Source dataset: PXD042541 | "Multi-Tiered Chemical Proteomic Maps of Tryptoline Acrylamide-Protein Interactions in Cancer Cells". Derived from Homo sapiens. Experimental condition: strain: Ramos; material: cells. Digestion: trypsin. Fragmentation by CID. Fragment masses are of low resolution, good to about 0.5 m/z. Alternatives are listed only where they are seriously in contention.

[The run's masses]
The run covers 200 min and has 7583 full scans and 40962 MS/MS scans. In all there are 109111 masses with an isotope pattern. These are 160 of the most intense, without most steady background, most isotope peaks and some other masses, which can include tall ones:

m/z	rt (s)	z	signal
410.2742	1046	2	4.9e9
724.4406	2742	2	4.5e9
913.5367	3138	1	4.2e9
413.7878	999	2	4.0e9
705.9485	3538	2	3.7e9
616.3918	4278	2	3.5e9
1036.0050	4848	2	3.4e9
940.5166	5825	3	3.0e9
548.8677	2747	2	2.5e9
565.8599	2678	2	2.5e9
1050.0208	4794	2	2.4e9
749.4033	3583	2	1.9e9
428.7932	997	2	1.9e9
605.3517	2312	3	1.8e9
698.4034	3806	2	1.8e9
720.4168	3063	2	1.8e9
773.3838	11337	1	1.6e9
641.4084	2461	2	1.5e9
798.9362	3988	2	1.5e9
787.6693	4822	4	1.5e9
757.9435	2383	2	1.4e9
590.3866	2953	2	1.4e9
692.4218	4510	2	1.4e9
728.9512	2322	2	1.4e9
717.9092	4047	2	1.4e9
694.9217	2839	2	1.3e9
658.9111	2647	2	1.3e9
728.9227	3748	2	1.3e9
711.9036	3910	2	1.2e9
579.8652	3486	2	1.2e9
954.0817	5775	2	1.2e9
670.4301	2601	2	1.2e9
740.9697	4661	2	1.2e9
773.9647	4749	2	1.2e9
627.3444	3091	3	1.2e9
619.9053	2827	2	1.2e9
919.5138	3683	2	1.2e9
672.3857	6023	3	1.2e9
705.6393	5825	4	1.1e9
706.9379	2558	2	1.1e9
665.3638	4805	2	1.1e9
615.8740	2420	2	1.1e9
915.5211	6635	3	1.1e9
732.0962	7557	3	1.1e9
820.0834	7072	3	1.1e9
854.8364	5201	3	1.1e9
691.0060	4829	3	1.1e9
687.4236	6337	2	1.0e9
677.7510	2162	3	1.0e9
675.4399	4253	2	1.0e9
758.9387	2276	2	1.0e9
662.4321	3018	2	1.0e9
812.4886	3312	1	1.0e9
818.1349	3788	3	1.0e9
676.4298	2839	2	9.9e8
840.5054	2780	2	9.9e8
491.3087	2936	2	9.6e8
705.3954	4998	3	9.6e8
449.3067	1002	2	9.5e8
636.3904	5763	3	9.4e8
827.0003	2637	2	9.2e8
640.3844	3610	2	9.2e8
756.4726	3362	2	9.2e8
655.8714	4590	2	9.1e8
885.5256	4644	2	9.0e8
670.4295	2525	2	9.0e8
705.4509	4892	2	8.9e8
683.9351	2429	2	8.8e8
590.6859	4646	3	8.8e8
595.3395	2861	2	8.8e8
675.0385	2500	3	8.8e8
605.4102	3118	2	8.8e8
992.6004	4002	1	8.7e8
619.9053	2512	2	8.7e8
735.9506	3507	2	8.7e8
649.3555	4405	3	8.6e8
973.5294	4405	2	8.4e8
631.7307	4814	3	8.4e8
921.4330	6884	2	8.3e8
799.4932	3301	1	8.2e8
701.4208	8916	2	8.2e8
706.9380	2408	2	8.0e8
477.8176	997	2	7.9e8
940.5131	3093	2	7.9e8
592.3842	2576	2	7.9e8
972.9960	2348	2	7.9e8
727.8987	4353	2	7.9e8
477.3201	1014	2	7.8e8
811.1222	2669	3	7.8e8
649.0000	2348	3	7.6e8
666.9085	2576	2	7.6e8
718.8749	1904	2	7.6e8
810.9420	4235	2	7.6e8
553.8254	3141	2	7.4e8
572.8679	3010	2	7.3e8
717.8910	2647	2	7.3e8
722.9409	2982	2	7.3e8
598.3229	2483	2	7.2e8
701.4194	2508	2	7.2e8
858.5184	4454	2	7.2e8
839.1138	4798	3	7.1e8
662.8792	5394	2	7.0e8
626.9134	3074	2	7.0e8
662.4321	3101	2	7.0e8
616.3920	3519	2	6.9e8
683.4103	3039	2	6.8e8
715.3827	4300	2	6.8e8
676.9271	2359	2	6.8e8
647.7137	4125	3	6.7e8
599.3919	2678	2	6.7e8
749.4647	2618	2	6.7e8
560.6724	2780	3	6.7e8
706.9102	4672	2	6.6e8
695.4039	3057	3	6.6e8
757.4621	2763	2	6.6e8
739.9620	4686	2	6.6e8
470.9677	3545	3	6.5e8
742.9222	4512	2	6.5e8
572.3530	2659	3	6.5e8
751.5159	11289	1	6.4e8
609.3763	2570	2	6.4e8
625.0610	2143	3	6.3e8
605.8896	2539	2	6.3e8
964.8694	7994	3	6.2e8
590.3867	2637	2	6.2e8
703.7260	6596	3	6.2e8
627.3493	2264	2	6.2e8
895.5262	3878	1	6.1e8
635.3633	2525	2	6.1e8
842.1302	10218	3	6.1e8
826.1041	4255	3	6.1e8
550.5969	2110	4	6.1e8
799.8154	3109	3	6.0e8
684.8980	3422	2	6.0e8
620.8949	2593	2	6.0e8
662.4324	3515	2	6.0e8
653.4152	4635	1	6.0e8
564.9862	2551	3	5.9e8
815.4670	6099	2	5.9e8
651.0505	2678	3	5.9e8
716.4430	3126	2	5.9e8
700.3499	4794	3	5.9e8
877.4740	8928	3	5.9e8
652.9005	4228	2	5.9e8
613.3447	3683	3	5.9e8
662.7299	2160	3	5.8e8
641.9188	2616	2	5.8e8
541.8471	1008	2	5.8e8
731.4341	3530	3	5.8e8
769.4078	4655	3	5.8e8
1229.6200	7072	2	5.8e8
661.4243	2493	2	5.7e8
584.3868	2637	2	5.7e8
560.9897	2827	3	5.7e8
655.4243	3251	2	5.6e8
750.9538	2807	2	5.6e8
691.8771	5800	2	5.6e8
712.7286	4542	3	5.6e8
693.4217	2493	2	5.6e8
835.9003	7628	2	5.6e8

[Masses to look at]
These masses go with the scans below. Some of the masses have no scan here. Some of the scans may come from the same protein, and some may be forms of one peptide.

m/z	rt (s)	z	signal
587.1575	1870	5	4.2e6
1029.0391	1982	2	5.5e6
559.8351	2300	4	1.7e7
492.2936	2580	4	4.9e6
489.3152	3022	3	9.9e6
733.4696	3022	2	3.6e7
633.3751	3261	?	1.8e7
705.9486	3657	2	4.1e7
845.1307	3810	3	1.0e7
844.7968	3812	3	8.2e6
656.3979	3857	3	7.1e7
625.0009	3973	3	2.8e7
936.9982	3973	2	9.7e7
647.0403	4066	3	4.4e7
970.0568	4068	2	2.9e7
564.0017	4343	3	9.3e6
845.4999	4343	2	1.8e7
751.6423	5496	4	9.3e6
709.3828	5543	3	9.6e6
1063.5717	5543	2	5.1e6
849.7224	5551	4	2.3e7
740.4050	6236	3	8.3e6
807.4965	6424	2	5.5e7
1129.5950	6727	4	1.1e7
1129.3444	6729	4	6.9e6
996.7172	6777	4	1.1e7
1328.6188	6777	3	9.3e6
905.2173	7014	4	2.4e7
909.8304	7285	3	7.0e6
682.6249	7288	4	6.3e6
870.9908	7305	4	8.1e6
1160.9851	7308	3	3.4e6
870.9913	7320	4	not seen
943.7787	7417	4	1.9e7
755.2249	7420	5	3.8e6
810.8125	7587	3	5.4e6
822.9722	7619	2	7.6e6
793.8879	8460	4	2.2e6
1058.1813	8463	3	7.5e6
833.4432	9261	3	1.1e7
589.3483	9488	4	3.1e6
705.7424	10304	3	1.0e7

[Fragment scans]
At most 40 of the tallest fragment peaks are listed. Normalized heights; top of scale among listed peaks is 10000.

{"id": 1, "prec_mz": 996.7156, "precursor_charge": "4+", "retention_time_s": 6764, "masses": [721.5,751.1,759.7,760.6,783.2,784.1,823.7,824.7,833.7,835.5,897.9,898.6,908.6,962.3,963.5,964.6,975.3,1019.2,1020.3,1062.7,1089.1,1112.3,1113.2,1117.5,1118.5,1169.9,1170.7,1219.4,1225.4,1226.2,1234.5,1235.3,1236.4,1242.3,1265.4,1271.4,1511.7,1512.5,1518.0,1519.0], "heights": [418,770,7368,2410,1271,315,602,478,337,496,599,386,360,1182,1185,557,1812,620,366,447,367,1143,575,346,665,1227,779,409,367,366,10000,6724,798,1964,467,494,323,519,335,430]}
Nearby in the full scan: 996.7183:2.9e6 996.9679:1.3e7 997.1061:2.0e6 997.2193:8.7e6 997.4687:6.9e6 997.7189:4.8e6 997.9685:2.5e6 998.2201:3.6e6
Sequences that fit:
1. [TMTpro]-GGYYYYHNLETQEGGWDEPPNFVQNSMQLSR, probability 0.90
Fragment annotation: y6 (721.5), y13++ (759.7), b10++ (783.2), y7 (835.5), b5 (908.6), b13++ (962.3), y8 (963.5), y8 13C (964.6), b15++ (1019.2), y9 (1062.7), b16++ (1112.3), b17++ (1169.9), b18++ (1234.5), y13 (1518.0)

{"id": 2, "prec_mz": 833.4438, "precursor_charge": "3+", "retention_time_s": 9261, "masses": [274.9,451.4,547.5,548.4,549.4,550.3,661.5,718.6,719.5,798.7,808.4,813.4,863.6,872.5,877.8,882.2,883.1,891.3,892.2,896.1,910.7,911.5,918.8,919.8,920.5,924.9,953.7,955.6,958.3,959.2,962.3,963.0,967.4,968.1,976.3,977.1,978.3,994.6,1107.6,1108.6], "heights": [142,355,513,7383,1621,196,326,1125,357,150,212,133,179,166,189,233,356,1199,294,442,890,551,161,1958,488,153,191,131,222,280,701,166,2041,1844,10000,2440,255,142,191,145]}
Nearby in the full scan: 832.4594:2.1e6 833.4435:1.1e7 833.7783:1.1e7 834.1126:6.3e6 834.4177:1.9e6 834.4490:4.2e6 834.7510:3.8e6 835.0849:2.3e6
Sequences that fit:
1. HTDNVIQWLNAMDEIGLPK[TMTpro], probability 0.90
Fragment annotation: y1 (451.4), y2 (548.4), y2 13C (549.4), y3 (661.5), y4 (718.6), y4 13C (719.5), b7 (808.4), b15++ (891.3), b16++ (919.8), b17++ (976.3), b8 (994.6), b9 (1107.6), b9 13C (1108.6)

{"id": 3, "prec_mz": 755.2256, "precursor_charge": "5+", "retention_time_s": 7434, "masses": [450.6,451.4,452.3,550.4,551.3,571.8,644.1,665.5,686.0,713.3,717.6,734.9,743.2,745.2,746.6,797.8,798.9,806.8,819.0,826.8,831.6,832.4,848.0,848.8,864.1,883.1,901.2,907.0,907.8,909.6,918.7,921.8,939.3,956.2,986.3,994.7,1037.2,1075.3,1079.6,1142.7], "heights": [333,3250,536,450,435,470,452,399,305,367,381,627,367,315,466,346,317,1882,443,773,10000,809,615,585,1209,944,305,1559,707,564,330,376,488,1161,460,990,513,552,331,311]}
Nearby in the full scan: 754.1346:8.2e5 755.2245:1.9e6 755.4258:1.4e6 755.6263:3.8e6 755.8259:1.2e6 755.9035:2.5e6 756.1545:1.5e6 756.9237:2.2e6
Sequences that fit:
1. [TMTpro]-VEANSTLLNVHIVFEGEK[TMTpro]EFDQNVK[TMTpro], probability 0.90
Fragment annotation: y1 (451.4), y1 13C (452.3), y2 (550.4), b18+++ (864.1), b19+++ (907.0), b14++ (921.8), b20+++ (956.2), b15++ (986.3)

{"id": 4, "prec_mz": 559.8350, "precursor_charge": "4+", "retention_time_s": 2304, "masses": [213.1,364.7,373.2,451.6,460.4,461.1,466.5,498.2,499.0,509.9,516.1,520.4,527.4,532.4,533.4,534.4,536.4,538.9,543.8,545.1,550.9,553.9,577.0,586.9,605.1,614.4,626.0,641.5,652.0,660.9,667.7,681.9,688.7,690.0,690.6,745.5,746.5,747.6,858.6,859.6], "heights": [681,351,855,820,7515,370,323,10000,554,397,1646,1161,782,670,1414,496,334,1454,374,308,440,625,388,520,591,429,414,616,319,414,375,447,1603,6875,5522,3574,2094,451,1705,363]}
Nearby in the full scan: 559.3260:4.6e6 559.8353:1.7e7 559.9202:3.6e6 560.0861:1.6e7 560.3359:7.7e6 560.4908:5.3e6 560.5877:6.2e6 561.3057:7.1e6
Sequences that fit:
1. [TMTpro]-NNPDIPELHRPVVK[TMTpro], probability 0.99
Fragment annotation: y1 (451.6), y9+++ (460.4), y6++ (520.4), b2 (533.4), b2 13C (534.4), y7++ (577.0), y8++ (641.5), y9++ (690.0), b4 (745.5), b5 (858.6), b5 13C (859.6)

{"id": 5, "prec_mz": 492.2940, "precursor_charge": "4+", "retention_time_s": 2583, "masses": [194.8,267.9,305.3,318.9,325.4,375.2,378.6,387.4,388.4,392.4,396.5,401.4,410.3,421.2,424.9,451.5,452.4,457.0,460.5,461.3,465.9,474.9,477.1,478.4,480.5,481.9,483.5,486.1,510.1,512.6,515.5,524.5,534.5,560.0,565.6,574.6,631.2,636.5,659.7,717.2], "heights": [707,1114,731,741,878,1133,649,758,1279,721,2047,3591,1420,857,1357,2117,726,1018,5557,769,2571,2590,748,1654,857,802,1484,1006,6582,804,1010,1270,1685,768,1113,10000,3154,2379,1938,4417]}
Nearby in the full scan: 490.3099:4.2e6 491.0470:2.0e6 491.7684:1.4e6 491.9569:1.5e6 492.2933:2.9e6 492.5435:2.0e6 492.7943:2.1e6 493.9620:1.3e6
Sequences that fit:
1. TK[TMTpro]DGLEVAVLPHNIR, probability 0.99
Fragment annotation: b2++ (267.9), y5++ (318.9), b3++ (325.4), y6++ (375.2), b5++ (410.3), y11+++ (421.2), y7++ (424.9), y8++ (460.5), b6++ (474.9), y13+++ (478.4), y9++ (510.1), b7-H2O++ (515.5), b7++ (524.5), b2 (534.5), b8++ (560.0), y10++ (574.6), y11++ (631.2), y5 (636.5), y12++ (659.7), y13++ (717.2)

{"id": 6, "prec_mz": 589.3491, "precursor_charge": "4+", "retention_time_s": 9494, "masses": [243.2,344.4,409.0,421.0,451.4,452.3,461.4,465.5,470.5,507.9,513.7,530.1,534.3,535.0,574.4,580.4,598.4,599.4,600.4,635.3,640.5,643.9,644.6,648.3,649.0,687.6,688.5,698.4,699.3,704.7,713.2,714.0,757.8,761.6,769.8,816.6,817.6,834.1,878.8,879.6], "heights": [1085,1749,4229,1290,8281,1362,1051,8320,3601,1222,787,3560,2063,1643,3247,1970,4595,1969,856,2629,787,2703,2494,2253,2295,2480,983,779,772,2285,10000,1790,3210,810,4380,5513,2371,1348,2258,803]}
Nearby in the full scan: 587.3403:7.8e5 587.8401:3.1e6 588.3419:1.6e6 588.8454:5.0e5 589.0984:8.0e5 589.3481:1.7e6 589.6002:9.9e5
Sequences that fit:
1. [TMTpro]-GVLLEIEDLQVNQFK[TMTpro] via the M+1 peak, probability 0.98
Fragment annotation: b5++ (409.0), y4++ (421.0), y1 (451.4), y1 13C (452.3), b2 (461.4), b6++ (465.5), y5++ (470.5), b7++ (530.1), b3 (574.4), y2-H2O (580.4), y2 (598.4), y2 13C (599.4), b9++ (643.9), y8++ (648.3), b4 (687.6), b4 13C (688.5), y9++ (713.2), b11++ (757.8), y10++ (769.8), b5 (816.6), b5 13C (817.6), y11++ (834.1), b13++ (878.8)

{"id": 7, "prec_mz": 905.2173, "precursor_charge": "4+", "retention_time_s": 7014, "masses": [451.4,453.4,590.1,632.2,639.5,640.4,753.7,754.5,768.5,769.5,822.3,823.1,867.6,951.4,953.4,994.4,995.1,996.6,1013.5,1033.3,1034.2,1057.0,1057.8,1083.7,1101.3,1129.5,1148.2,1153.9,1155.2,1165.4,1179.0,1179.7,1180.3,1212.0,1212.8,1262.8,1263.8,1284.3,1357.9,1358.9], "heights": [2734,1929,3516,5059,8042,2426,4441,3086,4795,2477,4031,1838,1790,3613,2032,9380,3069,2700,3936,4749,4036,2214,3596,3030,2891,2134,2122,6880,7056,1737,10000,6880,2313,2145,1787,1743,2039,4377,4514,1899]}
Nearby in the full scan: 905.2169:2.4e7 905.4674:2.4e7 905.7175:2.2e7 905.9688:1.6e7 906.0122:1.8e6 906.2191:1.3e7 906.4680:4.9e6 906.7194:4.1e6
Sequences that fit:
1. [TMTpro]-TYQGLESLEEVC[Carbamidomethyl]VYHSGVPIFHEGMK[TMTpro], probability 0.99
Fragment annotation: y1 (451.4), y5++ (453.4), y3 (639.5), y3 13C (640.4), y11++ (753.7), y4 (768.5), y4 13C (769.5), y12++ (822.3), b5 (867.6), y14++ (953.4), b6 (996.6), y15++ (1033.3), b15++ or b25+++ (1057.0), b7 (1083.7), b17++ (1129.5), b18++ (1179.0), b8-NH3 (1179.7), y18++ (1212.0), y8 (1262.8)

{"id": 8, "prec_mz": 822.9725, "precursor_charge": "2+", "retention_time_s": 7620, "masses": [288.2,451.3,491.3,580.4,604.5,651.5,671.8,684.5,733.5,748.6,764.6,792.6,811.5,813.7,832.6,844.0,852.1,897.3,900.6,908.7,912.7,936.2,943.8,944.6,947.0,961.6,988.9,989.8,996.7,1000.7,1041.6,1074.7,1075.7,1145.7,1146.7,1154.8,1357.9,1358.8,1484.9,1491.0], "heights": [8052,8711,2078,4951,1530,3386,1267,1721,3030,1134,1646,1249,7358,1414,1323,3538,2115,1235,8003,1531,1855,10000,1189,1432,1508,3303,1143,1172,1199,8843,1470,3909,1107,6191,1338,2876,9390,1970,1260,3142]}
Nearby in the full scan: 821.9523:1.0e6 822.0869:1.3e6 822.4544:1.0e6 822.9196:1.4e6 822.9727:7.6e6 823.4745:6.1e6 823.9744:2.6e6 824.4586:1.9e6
Sequences that fit:
1. [TMTpro]-WLEVEIAPDIR, probability 0.99
Fragment annotation: y2 (288.2), b1 (491.3), b2 (604.5), y6 (684.5), b3 (733.5), b4 (832.6), y8 (912.7), b5 (961.6), y9 (1041.6), b6 (1074.7), b6 13C (1075.7), b7 (1145.7), b7 13C (1146.7), y10 (1154.8), b9 (1357.9), b9 13C (1358.8)

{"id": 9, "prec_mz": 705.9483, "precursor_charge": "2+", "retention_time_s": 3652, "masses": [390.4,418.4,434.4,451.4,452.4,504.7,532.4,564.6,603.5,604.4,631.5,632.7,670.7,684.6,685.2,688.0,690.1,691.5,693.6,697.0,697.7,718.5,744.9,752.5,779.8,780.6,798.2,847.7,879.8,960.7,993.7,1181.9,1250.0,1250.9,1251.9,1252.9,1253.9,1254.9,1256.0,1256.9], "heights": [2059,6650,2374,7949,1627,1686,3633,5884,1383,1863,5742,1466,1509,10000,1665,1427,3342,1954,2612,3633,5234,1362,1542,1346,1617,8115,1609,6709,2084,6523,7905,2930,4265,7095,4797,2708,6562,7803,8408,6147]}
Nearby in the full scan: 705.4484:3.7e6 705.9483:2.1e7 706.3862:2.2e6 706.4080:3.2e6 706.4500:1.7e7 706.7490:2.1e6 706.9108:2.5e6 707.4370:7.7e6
Sequences that fit:
1. [TMTpro]-INVSEIK[TMTpro], probability 0.99
Fragment annotation: a1 (390.4), b1 (418.4), y1-NH3 (434.4), y1 (451.4), y1 13C (452.4), b2 (532.4), y2 (564.6), a3 (603.5), b3 (631.5), y3 (693.6), p-H2O++ (697.0), b4 (718.5), y4 (780.6), b5 (847.7), y5 (879.8), b6 (960.7), y6 (993.7)

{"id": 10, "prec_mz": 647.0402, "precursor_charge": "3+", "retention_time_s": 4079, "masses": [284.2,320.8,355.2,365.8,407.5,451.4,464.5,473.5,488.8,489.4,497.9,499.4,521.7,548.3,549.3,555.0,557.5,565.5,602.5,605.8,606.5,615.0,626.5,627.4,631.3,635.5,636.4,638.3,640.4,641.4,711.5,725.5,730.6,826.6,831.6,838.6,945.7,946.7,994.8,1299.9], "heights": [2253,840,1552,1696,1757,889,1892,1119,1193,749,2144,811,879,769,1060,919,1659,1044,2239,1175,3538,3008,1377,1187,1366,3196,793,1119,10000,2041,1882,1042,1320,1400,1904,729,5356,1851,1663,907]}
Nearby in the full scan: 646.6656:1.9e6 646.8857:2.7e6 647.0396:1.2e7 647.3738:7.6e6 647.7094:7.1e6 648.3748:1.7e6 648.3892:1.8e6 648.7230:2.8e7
Sequences that fit:
1. [TMTpro]-ALIGATNPADAPPGTIR, probability 0.99
Fragment annotation: y6++ (320.8), b5++ (365.8), b7++ (473.5), b2 (489.4), y10++ (497.9), b9-H2O++ (548.3), y11++ (555.0), b9++ (557.5), b3 (602.5), y12++ or b10-H2O++ (605.8), b10++ (615.0), y6 (640.4), y6 13C (641.4), y7 (711.5), b5 (730.6), y8 (826.6), b6 (831.6), b7 (945.7), b7 13C (946.7), y10 (994.8), b11 (1299.9)

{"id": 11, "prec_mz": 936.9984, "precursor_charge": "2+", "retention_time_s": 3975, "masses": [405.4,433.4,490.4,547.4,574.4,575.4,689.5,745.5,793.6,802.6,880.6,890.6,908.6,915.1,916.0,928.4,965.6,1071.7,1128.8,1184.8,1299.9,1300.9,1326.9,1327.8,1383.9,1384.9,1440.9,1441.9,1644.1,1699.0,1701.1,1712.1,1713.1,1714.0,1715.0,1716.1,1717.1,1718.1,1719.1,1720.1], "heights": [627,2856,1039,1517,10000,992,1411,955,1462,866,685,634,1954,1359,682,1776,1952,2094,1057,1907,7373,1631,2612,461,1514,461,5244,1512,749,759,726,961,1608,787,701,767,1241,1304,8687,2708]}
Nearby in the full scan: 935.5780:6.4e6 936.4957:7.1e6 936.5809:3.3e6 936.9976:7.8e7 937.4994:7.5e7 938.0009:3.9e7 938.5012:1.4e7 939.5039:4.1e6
Sequences that fit:
1. [TMTpro]-QGGPTYYIDTNALR, probability 0.99
Fragment annotation: a1 (405.4), b1 (433.4), b2 (490.4), b3 (547.4), y5 (574.4), y5 13C (575.4), y6 (689.5), b5 (745.5), y7 (802.6), a6 (880.6), b6-H2O (890.6), b6 (908.6), p-H2O++ (928.4), y8 (965.6), b7 (1071.7), y9 (1128.8), b8 (1184.8), b9 (1299.9), b9 13C (1300.9), y11 (1326.9), y11 13C (1327.8), y12 (1383.9), y12 13C (1384.9), y13 (1440.9), y13 13C (1441.9), b13 (1699.0)

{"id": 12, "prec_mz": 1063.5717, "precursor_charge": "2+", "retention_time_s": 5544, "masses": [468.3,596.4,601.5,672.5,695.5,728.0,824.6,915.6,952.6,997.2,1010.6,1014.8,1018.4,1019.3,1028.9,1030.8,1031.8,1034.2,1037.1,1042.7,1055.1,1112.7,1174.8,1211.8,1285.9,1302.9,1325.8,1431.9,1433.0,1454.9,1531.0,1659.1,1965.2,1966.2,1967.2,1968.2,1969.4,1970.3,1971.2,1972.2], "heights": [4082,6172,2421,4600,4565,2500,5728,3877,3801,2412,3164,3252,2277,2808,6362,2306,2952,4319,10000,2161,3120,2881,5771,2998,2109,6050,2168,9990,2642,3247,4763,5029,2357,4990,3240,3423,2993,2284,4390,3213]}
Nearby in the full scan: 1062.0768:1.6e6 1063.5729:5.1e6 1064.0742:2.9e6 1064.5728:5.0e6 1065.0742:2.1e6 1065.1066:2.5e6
Sequences that fit:
1. [TMTpro]-YQVEQC[Carbamidomethyl]VNEASIIIR, probability 0.99
Fragment annotation: b1 (468.3), b2 (596.4), y5 (601.5), y6 (672.5), b3 (695.5), b4 (824.6), y8 (915.6), b5 (952.6), y9 (1014.8), p-H2O++ (1055.1), b6 (1112.7), y10 (1174.8), b7 (1211.8), y11-NH3 (1285.9), y11 (1302.9), b8 (1325.8), y12 (1431.9), y12 13C (1433.0), b9 (1454.9), y13 (1531.0), y14 (1659.1)

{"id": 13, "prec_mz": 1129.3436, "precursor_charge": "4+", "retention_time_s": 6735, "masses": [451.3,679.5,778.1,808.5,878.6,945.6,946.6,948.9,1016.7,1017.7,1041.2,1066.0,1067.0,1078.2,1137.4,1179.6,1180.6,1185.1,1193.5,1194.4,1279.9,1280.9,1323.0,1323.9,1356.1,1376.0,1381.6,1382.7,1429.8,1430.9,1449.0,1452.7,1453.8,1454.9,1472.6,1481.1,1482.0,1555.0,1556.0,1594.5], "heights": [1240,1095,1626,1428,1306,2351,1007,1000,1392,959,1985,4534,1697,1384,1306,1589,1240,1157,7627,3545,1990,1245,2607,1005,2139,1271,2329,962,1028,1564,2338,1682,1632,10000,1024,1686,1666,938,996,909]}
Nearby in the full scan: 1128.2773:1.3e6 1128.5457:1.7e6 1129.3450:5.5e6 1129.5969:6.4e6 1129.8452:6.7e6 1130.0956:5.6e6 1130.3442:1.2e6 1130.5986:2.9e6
Sequences that fit:
1. [TMTpro]-SWVNQMESQTGEASK[TMTpro]LPYDVTPEQALAHEEVK[TMTpro], probability 0.90
Fragment annotation: y1 (451.3), y3 (679.5), y11++ (778.1), y4 (808.5), y5 (945.6), y5 13C (946.6), y6 (1016.7), y6 13C (1017.7), y23+++ (1041.2), y16++ (1066.0), b7 (1179.6), b7 13C (1180.6), b16++ (1193.5), b21++ (1481.1), y11 (1555.0), y11 13C (1556.0)

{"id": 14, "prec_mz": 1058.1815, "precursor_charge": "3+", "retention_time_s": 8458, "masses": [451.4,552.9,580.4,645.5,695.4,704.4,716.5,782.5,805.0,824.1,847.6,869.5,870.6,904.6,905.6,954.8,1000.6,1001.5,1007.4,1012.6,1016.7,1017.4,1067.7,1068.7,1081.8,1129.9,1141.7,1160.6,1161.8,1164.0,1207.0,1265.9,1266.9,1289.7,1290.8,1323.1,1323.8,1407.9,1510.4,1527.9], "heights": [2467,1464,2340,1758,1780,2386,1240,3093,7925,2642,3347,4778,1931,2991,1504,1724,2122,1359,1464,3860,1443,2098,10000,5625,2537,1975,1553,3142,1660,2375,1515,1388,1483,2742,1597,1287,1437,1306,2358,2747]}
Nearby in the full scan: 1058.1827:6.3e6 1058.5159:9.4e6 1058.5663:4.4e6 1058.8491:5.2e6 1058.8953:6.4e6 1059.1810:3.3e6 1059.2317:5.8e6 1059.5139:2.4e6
Sequences that fit:
1. [TMTpro]-VLQAMGYPTGFDADIEC[Carbamidomethyl]MSSDEK[TMTpro], probability 0.99
Fragment annotation: y1 (451.4), y2 (580.4), b3 (645.5), y3 (695.4), b4 (716.5), y4 (782.5), b5 (847.6), y5 (869.5), y5 13C (870.6), b6 (904.6), b6 13C (905.6), y14++ (954.8), y6 (1000.6), y6 13C (1001.5), b16++ (1007.4), b7 (1067.7), b7 13C (1068.7), y7 (1160.6), y7 13C (1161.8), y18++ (1164.0), b9 (1265.9), y8 (1289.7), y8 13C (1290.8)

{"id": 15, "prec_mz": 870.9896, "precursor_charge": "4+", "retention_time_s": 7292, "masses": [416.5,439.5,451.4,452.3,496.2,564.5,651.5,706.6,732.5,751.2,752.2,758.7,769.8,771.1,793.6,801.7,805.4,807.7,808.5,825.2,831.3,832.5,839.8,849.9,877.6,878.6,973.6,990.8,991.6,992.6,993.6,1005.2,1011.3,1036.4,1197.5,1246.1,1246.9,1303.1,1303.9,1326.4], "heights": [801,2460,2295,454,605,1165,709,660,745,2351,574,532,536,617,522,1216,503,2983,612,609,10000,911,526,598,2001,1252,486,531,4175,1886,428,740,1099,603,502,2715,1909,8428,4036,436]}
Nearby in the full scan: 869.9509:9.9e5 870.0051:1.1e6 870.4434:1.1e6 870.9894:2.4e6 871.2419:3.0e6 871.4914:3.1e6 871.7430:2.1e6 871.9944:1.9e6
Sequences that fit:
1. [TMTpro]-AVQEVC[Carbamidomethyl]PPPAGDK[TMTpro]LDSFAIPESLK[TMTpro], probability 0.90
Fragment annotation: b5++ (416.5), y5++ (439.5), y1 (451.4), y1 13C (452.3), y2 (564.5), y3 (651.5), b4 (732.5), y18+++ (831.3), y5 (877.6), y5 13C (878.6), y6 (990.8), b6 (991.6), b6 13C (992.6), y17++ (1197.5), y18++ or b18++ (1246.1), b19++ (1303.1)

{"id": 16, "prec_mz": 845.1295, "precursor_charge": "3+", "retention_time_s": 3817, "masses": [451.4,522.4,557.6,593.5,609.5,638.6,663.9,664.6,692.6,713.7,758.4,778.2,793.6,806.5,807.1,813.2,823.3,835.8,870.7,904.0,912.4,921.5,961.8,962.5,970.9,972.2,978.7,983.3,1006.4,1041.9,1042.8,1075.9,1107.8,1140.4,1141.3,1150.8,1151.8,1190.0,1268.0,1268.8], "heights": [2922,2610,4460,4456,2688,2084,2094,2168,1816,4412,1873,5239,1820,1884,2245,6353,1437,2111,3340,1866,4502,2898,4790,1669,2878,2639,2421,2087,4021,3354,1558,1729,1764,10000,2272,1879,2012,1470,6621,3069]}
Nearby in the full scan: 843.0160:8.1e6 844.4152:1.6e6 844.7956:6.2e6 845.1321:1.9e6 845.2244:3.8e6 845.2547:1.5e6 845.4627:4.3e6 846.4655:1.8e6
Sequences that fit:
1. [TMTpro]-FVTSTSDHFVEGQTVAAK[TMTpro] via the M+1 peak, probability 0.99
Fragment annotation: y1 (451.4), y2 (522.4), y3 (593.5), b9++ (663.9), y4 (692.6), b10++ (713.7), b11++ (778.2), y5 (793.6), b12++ (806.5), b13++ (870.7), b15-H2O++ (961.8), b15++ (970.9), y7 (978.7), b16++ (1006.4), b17++ (1041.9), y8 (1107.8)

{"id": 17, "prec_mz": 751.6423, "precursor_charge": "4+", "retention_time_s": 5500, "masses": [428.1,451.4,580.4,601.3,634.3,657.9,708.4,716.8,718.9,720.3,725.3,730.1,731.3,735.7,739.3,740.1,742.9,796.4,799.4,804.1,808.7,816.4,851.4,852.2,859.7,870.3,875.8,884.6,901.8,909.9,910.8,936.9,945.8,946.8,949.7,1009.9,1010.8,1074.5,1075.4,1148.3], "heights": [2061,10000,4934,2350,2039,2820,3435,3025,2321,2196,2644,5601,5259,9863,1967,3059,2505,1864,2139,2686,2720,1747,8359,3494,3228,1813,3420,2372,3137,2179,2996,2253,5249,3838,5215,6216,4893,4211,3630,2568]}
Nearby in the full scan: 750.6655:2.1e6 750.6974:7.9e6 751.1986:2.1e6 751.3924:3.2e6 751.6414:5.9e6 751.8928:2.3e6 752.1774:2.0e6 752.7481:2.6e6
Sequences that fit:
1. [TMTpro]-LLGYDVHVLC[Carbamidomethyl]DQTAQEM[Oxidation]QEK[TMTpro] via the M+2 peak, probability 0.98
Fragment annotation: y1 (451.4), y2 (580.4), b8++ (601.3), b9++ (657.9), y3 (708.4), b12++ (859.7), b13++ (909.9), b14-H2O++ or b14-NH3++ (936.9), b14++ (945.8), b15++ (1009.9), b16++ (1074.5)

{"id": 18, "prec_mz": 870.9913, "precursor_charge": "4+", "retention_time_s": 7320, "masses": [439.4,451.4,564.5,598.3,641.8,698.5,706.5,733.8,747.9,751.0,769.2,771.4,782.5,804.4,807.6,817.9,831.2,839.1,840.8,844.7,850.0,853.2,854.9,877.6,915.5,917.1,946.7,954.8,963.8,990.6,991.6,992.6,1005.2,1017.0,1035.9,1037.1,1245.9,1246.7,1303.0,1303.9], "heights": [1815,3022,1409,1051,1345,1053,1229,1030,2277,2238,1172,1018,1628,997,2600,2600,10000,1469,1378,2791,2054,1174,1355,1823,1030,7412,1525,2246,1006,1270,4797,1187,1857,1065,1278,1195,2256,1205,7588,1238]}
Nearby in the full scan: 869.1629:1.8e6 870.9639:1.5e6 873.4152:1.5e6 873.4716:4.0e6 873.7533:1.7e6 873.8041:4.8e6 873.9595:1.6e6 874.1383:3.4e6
The same precursor as scan 15 and at about the same time. Shared peaks include that scan's b6, b19++, y1, y2, y5, y5++, y6 and y18+++.
Sequences that fit:
1. [TMTpro]-AVQEVC[Carbamidomethyl]PPPAGDK[TMTpro]LDSFAIPESLK[TMTpro], probability 0.90
Fragment annotation: y5++ (439.4), y1 (451.4), y2 (564.5), y15+++ (733.8), y18+++ (831.2), y5 (877.6), y20+++ (917.1), y6 (990.6), b6 (991.6), b6 13C (992.6), y18++ (1245.9), b19++ (1303.0)

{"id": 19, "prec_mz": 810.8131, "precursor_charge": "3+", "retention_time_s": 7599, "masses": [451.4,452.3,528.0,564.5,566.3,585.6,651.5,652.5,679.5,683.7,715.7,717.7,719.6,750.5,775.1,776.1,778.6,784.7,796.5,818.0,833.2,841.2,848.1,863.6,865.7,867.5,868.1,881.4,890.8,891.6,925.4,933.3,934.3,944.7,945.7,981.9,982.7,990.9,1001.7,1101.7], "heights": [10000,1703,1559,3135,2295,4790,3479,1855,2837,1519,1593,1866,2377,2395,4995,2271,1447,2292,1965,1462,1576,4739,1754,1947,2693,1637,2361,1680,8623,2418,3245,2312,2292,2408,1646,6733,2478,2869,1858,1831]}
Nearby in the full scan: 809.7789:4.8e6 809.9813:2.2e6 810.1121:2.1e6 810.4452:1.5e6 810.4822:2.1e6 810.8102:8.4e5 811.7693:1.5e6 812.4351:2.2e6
Sequences that fit:
1. [TMTpro]-LADISLHDPVSISVLDK[TMTpro], probability 0.99
Fragment annotation: y1 (451.4), y1 13C (452.3), b7++ (528.0), y2 (566.3), b8++ (585.6), y3 (679.5), b10++ (683.7), y4 (778.6), y5 (865.7), b15++ (933.3), b16-H2O++ (981.9), b16++ (990.9)

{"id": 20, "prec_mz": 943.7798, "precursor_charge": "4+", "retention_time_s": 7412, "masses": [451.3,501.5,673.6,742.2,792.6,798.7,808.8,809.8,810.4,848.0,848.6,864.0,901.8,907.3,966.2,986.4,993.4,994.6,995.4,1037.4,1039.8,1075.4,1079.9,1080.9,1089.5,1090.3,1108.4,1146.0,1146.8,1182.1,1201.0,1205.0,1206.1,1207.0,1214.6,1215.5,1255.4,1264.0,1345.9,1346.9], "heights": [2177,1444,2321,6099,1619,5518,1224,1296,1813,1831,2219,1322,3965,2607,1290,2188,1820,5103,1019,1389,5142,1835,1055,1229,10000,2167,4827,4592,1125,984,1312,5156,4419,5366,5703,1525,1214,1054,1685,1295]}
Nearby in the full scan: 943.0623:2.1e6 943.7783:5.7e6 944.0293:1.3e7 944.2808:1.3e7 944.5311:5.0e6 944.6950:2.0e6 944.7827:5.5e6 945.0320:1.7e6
Sequences that fit:
1. [TMTpro]-VEANSTLLNVHIVFEGEK[TMTpro]EFDQNVK[TMTpro], probability 0.99
Fragment annotation: y1 (451.3), b10++ (673.6), b11++ (742.2), y4 (792.6), b12++ (798.7), y8++ (808.8), b13++ (848.0), y10++ (901.8), b19+++ or y5 (907.3), y11++ (966.2), b15++ (986.4), b21+++ (994.6), y12++ (1039.8), y23+++ or y13-NH3++ (1080.9), y13++ (1089.5), b24+++ (1108.4), y14++ (1146.0), y15++ (1214.6), y16++ (1264.0), b10 (1345.9), b10 13C (1346.9)

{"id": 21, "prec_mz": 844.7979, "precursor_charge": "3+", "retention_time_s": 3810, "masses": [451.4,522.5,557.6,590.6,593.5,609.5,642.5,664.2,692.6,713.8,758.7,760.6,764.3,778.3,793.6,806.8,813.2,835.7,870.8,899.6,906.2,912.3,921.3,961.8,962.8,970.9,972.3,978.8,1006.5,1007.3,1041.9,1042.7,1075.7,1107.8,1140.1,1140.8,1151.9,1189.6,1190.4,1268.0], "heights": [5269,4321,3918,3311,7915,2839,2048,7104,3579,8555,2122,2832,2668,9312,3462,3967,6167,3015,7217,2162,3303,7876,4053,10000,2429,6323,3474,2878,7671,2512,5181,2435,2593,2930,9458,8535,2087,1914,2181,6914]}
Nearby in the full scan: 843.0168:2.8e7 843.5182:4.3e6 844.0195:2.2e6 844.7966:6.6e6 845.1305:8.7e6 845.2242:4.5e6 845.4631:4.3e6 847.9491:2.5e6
Sequences that fit:
1. [TMTpro]-FVTSTSDHFVEGQTVAAK[TMTpro], probability 0.99
Fragment annotation: y1 (451.4), y2 (522.5), b8++ (590.6), y3 (593.5), b9++ (664.2), y4 (692.6), b10++ (713.8), b11++ (778.3), y5 (793.6), b12++ (806.8), b13++ (870.8), a6 (899.6), b14++ (921.3), b15++ (970.9), y7 (978.8), b16++ (1006.5), b17++ (1041.9), b7 (1042.7), y8 (1107.8)

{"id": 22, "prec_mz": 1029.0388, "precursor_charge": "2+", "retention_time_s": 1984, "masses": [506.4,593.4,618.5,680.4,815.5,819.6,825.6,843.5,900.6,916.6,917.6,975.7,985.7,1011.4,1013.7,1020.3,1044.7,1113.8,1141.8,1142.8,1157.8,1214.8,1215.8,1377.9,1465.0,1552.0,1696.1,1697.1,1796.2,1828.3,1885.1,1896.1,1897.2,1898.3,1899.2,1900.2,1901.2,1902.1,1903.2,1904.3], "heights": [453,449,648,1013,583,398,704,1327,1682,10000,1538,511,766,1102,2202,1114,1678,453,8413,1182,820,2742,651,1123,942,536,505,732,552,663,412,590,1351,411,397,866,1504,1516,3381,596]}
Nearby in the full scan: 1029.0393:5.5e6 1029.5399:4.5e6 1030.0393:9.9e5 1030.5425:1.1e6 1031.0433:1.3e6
Sequences that fit:
1. [TMTpro]-GGSSSYGLQPSNSAVVSR, probability 0.99
Fragment annotation: b3 (506.4), b4 (593.4), y6 (618.5), b5 (680.4), a6 (815.5), y8 (819.6), b6-H2O (825.6), b6 (843.5), b7 (900.6), y9 (916.6), y9 13C (917.6), a8 (985.7), b8 (1013.7), p-H2O++ (1020.3), y10 (1044.7), a9 (1113.8), b9 (1141.8), b9 13C (1142.8), y11 (1157.8), y12 (1214.8), y12 13C (1215.8), y13 (1377.9), y14 (1465.0), y15 (1552.0), y17 (1696.1), b15 (1697.1), b16 (1796.2)

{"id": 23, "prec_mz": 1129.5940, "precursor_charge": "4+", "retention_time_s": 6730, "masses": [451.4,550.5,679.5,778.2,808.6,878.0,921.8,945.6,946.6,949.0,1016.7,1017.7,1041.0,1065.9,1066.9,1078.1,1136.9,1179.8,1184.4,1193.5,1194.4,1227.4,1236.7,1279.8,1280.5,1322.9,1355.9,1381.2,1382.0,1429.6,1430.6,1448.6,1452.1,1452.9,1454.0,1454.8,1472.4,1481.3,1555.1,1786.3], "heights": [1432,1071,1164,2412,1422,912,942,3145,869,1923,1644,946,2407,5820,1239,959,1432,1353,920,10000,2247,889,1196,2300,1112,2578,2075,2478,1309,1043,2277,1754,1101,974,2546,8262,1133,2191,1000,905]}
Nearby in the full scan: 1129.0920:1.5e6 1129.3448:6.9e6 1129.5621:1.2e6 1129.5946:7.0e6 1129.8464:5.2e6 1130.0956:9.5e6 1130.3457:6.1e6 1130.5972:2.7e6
Sequences that fit:
1. [TMTpro]-SWVNQMESQ[Deamidated]TGEASK[TMTpro]LPYDVTPEQALAHEEVK[TMTpro], probability 0.35
2. [TMTpro]-SWVN[Deamidated]QMESQTGEASK[TMTpro]LPYDVTPEQALAHEEVK[TMTpro], probability 0.25
3. [TMTpro]-SWVNQ[Deamidated]MESQTGEASK[TMTpro]LPYDVTPEQALAHEEVK[TMTpro], probability 0.10
4. [TMTpro]-SWVNQMESQTGEASK[TMTpro]LPYDVTPEQALAHEEVK[TMTpro] via the M+1 peak, probability 0.10
Fragment annotation (best match): y1 (451.4), y2 (550.5), y3 (679.5), y11++ (778.2), y4 (808.6), y19+++ (921.8), y5 (945.6), y5 13C (946.6), y6 (1016.7), y6 13C (1017.7), y23+++ (1041.0), y16++ (1065.9), b7 (1179.8), b16++ (1193.5), b30+++ (1322.9), b31+++ (1355.9), b19++ (1381.2), b20++ (1430.6), b21-H2O++ (1472.4), b21++ (1481.3), y11 (1555.1), b27++ (1786.3)

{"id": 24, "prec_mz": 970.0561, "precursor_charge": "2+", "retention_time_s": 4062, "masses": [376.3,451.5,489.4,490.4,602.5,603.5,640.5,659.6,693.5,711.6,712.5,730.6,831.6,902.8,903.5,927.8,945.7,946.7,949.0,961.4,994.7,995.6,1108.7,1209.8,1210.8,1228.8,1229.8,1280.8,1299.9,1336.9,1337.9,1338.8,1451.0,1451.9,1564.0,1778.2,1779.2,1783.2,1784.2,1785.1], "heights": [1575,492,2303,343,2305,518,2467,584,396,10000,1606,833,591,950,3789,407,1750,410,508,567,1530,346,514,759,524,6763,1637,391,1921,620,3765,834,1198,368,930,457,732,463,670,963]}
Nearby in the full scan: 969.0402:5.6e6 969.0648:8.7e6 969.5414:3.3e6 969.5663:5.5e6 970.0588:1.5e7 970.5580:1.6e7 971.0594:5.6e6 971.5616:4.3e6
Same neutral mass as scan 10, at another charge and at about the same time. Shared peaks include that scan's b3, b5, b6, b7, b11, y6, y7 and y10.
Sequences that fit:
1. [TMTpro]-ALIGATNPADAPPGTIR, probability 0.99
Fragment annotation: b1 (376.3), b2 (489.4), b2 13C (490.4), b3 (602.5), b3 13C (603.5), y6 (640.5), b4 (659.6), y7-H2O (693.5), y7 (711.6), b5 (730.6), b6 (831.6), b7-H2O (927.8), b7 (945.7), b7 13C (946.7), y10 (994.7), y10 13C (995.6), y11 (1108.7), y12 (1209.8), b10 (1228.8), b10 13C (1229.8), y13 (1280.8), b11 (1299.9), y14 (1337.9), y14 13C (1338.8), y15 (1451.0), y15 13C (1451.9), y16 (1564.0)

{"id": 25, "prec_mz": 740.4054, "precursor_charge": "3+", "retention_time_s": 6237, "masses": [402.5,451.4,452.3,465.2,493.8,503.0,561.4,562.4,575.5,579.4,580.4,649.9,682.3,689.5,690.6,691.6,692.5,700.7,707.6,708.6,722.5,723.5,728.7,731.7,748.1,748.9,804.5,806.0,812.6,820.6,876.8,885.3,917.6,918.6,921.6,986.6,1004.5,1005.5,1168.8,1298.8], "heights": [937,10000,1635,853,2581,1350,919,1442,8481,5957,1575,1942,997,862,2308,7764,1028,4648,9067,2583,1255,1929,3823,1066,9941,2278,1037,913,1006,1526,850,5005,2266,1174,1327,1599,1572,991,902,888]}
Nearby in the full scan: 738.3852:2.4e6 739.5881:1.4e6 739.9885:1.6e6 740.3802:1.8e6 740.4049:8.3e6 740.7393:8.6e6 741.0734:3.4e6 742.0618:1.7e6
Sequences that fit:
1. [TMTpro]-DPTDALSYMTIQQK[TMTpro], probability 0.99
Fragment annotation: y1 (451.4), y1 13C (452.3), b7-H2O++ (493.8), b7++ (503.0), y2-H2O (561.4), y2-NH3 (562.4), b8-H2O++ (575.5), y2 (579.4), y2 13C (580.4), b9++ (649.9), y3-H2O (689.5), b10-H2O++ (691.6), b10++ (700.7), y3 (707.6), b11-H2O++ (748.1), b5 (804.5), y4 (820.6), b13++ (885.3), b6 (917.6), b6 13C (918.6), y5 (921.6), b7 (1004.5), b7 13C (1005.5), b9 (1298.8)

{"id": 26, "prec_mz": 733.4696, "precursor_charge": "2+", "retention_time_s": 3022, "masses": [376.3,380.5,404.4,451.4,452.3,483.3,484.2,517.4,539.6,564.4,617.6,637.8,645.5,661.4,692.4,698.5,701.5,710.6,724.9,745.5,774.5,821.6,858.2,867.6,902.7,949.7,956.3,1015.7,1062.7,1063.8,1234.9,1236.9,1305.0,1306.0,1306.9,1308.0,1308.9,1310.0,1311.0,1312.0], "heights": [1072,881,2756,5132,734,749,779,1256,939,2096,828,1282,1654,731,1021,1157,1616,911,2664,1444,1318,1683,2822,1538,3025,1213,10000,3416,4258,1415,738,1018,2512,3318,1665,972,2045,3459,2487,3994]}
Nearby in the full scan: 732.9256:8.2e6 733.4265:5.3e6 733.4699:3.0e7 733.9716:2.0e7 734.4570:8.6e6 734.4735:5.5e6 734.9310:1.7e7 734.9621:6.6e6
Sequences that fit:
1. [TMTpro]-VLQEQIK[TMTpro], probability 0.90
2. [TMTpro]-VLQEQLK[TMTpro], probability 0.10
Fragment annotation (best match): a1 (376.3), b1 (404.4), y1 (451.4), y1 13C (452.3), b2 (517.4), y2 (564.4), a3 (617.6), b3 (645.5), y3 (692.4), b4 (774.5), y4 (821.6), b5 (902.7), y5 (949.7), b6 (1015.7), y6 (1062.7), y6 13C (1063.8)

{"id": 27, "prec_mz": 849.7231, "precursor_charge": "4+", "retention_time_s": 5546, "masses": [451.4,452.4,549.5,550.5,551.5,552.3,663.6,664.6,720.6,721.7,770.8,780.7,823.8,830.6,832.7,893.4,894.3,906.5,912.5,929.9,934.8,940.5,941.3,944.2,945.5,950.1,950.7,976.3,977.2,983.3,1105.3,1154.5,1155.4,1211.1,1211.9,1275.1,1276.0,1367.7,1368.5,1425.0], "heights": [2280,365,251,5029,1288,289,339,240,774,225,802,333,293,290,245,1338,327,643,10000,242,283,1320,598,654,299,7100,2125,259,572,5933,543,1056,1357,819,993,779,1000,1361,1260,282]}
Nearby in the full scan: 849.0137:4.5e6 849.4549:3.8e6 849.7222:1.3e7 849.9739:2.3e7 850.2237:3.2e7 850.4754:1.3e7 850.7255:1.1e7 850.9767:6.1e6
Sequences that fit:
1. STGLILDSGATHTTAIPVHDGYVLQQGIVK[TMTpro], probability 0.90
Fragment annotation: y1 (451.4), y1 13C (452.4), y2 (550.5), y2 13C (551.5), y3 (663.6), y4 (720.6), y4 13C (721.7), b16++ (770.8), y5-H2O (830.6), b23++ (1154.5), b24++ (1211.1)

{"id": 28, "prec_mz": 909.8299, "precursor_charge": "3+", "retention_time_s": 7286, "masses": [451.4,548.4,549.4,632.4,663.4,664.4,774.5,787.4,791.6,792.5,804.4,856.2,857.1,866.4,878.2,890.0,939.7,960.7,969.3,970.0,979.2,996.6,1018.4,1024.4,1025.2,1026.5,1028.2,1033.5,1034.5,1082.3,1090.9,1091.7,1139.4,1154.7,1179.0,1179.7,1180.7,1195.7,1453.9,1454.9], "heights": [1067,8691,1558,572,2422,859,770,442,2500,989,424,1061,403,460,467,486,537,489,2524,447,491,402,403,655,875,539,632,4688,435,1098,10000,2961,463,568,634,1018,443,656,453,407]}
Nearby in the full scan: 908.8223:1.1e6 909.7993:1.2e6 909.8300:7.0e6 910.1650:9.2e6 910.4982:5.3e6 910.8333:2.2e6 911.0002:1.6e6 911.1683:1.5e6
Sequences that fit:
1. IGDYVQQHGGVSLVEQLLQDPK[TMTpro], probability 0.90
Fragment annotation: y1 (451.4), y2 (548.4), y2 13C (549.4), y3 (663.4), y3 13C (664.4), y4-NH3 (774.5), y4 (791.6), y4 13C (792.5), b7 (804.4), b16++ (856.2), b18++ (969.3), y17++ or b20++ (1090.9), b21++ (1139.4), b11 (1154.7), b14 (1453.9), b14 13C (1454.9)

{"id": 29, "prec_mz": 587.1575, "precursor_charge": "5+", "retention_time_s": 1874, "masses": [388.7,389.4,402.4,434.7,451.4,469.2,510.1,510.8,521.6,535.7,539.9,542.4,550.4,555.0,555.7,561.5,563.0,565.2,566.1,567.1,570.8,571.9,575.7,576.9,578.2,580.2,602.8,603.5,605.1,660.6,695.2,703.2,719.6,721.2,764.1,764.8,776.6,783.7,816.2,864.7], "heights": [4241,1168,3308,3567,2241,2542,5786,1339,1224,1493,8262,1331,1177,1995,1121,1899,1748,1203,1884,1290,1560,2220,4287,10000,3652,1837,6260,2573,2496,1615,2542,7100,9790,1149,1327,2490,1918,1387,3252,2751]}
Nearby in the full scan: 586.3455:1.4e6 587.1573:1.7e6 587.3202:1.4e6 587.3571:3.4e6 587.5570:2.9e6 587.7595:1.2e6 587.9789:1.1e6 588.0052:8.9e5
Sequences that fit:
1. [TMTpro]-HNSEK[TMTpro]PPEPVK[TMTpro]PEVK[TMTpro], probability 0.99
Fragment annotation: y4++ (388.7), y1 (451.4), y7+++ (469.2), b8+++ (510.1), y2 (550.4), b10+++ (575.7), y10+++ (576.9), b5++ (602.8), y5++ (605.1), y7++ (703.2), b11+++ (719.6), b8++ (764.8), y4 (776.6), y9++ (816.2), y10++ (864.7)

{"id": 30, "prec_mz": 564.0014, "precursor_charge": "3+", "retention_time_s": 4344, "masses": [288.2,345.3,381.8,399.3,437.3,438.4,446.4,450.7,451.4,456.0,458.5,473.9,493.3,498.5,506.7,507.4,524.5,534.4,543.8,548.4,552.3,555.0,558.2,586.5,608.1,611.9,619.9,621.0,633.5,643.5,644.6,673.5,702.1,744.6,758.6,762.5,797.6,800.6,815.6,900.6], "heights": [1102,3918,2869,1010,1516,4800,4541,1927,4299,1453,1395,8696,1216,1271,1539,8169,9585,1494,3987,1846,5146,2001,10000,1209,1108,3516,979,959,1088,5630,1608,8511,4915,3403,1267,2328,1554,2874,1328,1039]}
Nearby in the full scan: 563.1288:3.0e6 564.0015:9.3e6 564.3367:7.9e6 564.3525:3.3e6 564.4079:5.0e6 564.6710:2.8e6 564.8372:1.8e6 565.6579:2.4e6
Sequences that fit:
1. [TMTpro]-TQVELATGQLGLR, probability 0.99
Fragment annotation: y2 (288.2), y3 (345.3), y9-H2O++ (456.0), y4 (458.5), b6++ (473.9), b7++ (524.5), b2 (534.4), b8-H2O++ (543.8), p-H2O+++ (558.2), y5 (586.5), b9-H2O++ (608.1), b3 (633.5), y6 (643.5), y6 13C (644.6), b10++ (673.5), b11++ (702.1), y7 (744.6), b12++ (758.6), b4 (762.5), y8 (815.6)

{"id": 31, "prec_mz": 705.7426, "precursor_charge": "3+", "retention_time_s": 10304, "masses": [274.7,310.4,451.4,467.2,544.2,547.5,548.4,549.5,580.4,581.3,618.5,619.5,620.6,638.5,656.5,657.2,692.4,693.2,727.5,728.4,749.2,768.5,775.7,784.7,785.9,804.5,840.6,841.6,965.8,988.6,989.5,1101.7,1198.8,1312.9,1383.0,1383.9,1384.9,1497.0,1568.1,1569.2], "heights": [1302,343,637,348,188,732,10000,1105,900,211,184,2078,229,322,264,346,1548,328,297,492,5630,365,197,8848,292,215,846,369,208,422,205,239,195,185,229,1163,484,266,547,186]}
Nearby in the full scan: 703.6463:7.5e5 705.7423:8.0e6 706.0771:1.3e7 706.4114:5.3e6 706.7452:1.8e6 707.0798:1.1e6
Sequences that fit: no reliable match

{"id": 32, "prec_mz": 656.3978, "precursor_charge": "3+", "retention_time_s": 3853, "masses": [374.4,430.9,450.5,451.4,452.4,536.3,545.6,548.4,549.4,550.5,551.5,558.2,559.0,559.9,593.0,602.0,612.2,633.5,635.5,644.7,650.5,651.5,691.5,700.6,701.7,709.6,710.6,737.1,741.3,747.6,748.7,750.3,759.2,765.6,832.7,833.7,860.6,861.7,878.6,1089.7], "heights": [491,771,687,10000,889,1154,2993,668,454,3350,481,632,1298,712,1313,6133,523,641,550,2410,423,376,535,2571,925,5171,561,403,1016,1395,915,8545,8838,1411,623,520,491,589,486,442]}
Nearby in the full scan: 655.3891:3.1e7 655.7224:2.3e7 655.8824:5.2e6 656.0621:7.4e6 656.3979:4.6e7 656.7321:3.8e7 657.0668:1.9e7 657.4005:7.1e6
Sequences that fit:
1. DK[TMTpro]PTETLLNTVK[TMTpro], probability 0.99
Fragment annotation: y1 (451.4), y1 13C (452.4), b7-H2O++ (536.3), b7++ (545.6), b2 (548.4), y2 (550.5), y2 13C (551.5), b8-H2O++ (593.0), b8++ (602.0), y3-H2O (633.5), b10-H2O++ (700.6), b10++ (709.6), y4-H2O (747.6), b11-H2O++ (750.3), b11++ (759.2), y4 (765.6), y5-H2O (860.6), y5-NH3 (861.7), y5 (878.6), b7 (1089.7)

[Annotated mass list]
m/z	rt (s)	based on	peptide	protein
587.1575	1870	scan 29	[TMTpro]-HNSEK[TMTpro]PPEPVK[TMTpro]PEVK[TMTpro]	CHORDC1
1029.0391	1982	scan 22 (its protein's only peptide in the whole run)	[TMTpro]-GGSSSYGLQPSNSAVVSR	SMG1 (or a close relative) (rests on one peptide)
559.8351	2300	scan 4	[TMTpro]-NNPDIPELHRPVVK[TMTpro]	DDX31
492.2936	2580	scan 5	TK[TMTpro]DGLEVAVLPHNIR	PDCD11
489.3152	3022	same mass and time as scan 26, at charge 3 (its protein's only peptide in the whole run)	[TMTpro]-VLQEQIK[TMTpro]	FSAF1 (or a close relative) (rests on one peptide)
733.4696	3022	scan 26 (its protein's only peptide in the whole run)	[TMTpro]-VLQEQIK[TMTpro]	FSAF1 (or a close relative) (rests on one peptide)
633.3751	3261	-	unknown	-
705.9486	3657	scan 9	[TMTpro]-INVSEIK[TMTpro]	DDX31
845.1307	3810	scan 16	[TMTpro]-FVTSTSDHFVEGQTVAAK[TMTpro] via the M+1 peak	PDCD11
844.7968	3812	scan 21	[TMTpro]-FVTSTSDHFVEGQTVAAK[TMTpro]	PDCD11
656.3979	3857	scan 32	DK[TMTpro]PTETLLNTVK[TMTpro]	STRBP
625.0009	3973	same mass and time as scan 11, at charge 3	[TMTpro]-QGGPTYYIDTNALR	ACTL6A
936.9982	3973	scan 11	[TMTpro]-QGGPTYYIDTNALR	ACTL6A
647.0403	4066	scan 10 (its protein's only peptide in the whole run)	[TMTpro]-ALIGATNPADAPPGTIR	NME3 (rests on one peptide)
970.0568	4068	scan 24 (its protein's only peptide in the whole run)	[TMTpro]-ALIGATNPADAPPGTIR	NME3 (rests on one peptide)
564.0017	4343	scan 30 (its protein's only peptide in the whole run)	[TMTpro]-TQVELATGQLGLR	DCAF11 (rests on one peptide)
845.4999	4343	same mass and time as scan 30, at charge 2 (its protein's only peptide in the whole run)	[TMTpro]-TQVELATGQLGLR	DCAF11 (rests on one peptide)
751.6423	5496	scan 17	[TMTpro]-LLGYDVHVLC[Carbamidomethyl]DQTAQEM[Oxidation]QEK[TMTpro] via the M+2 peak	CASP2
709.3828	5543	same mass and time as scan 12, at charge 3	[TMTpro]-YQVEQC[Carbamidomethyl]VNEASIIIR	STRBP
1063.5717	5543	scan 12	[TMTpro]-YQVEQC[Carbamidomethyl]VNEASIIIR	STRBP
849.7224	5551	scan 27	STGLILDSGATHTTAIPVHDGYVLQQGIVK[TMTpro]	ACTL6A
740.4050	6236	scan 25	[TMTpro]-DPTDALSYMTIQQK[TMTpro]	STRBP
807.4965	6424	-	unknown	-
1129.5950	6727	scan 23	[TMTpro]-SWVNQMESQ[Deamidated]TGEASK[TMTpro]LPYDVTPEQALAHEEVK[TMTpro] (only a guess)	IQGAP1, if the peptide is right
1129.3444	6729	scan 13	[TMTpro]-SWVNQMESQTGEASK[TMTpro]LPYDVTPEQALAHEEVK[TMTpro]	IQGAP1
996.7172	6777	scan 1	[TMTpro]-GGYYYYHNLETQEGGWDEPPNFVQNSMQLSR	IQGAP1
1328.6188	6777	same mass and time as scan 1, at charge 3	[TMTpro]-GGYYYYHNLETQEGGWDEPPNFVQNSMQLSR	IQGAP1
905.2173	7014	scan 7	[TMTpro]-TYQGLESLEEVC[Carbamidomethyl]VYHSGVPIFHEGMK[TMTpro]	CHORDC1
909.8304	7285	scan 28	IGDYVQQHGGVSLVEQLLQDPK[TMTpro]	HARS1
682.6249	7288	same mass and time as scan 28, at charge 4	IGDYVQQHGGVSLVEQLLQDPK[TMTpro]	HARS1
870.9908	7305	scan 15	[TMTpro]-AVQEVC[Carbamidomethyl]PPPAGDK[TMTpro]LDSFAIPESLK[TMTpro]	DDX31
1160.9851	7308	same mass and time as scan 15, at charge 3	[TMTpro]-AVQEVC[Carbamidomethyl]PPPAGDK[TMTpro]LDSFAIPESLK[TMTpro]	DDX31
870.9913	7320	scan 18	[TMTpro]-AVQEVC[Carbamidomethyl]PPPAGDK[TMTpro]LDSFAIPESLK[TMTpro]	DDX31
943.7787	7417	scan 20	[TMTpro]-VEANSTLLNVHIVFEGEK[TMTpro]EFDQNVK[TMTpro]	CHORDC1
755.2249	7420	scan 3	[TMTpro]-VEANSTLLNVHIVFEGEK[TMTpro]EFDQNVK[TMTpro]	CHORDC1
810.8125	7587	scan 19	[TMTpro]-LADISLHDPVSISVLDK[TMTpro]	DDX31
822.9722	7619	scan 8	[TMTpro]-WLEVEIAPDIR	PDCD11
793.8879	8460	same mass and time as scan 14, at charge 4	[TMTpro]-VLQAMGYPTGFDADIEC[Carbamidomethyl]MSSDEK[TMTpro]	STRBP
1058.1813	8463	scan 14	[TMTpro]-VLQAMGYPTGFDADIEC[Carbamidomethyl]MSSDEK[TMTpro]	STRBP
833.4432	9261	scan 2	HTDNVIQWLNAMDEIGLPK[TMTpro]	IQGAP1
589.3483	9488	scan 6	[TMTpro]-GVLLEIEDLQVNQFK[TMTpro] via the M+1 peak	IQGAP1
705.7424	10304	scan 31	unknown	-

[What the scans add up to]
- Scans 1, 2, 6 and 13: 4 peptides of Ras GTPase-activating-like protein IQGAP1 (IQGAP1, P46940). These scans cover residues 112-130, 692-722, 1097-1128 and 1572-1586 of its 1657 residues. Scan 23 may belong here too.
- Scans 3, 7, 20 and 29: 3 peptides of Cysteine and histidine-rich domain-containing protein 1 (CHORDC1, Q9UHD1). These scans cover residues 64-78, 165-190 and 257-281 of its 332 residues.
- Scans 4, 9, 15, 18 and 19: 4 peptides of ATP-dependent DNA helicase DDX31 (DDX31, Q9H8H2). These scans cover residues 207-220, 432-448, 459-482 and 648-654 of its 851 residues.
- Scans 5, 8, 16 and 21: 3 peptides of Protein RRP5 homolog (PDCD11, Q14690). These scans cover residues 647-661, 765-782 and 1165-1175 of its 1871 residues.
- Scans 11 and 27: 2 peptides of Actin-like protein 6A (ACTL6A, O96019). These scans cover residues 63-76 and 165-194 of its 429 residues.
- Scans 12, 14, 25 and 32: 4 peptides of Spermatid perinuclear RNA-binding protein (STRBP, Q96SI9). These scans cover residues 111-122, 137-151, 290-303 and 447-469 of its 672 residues.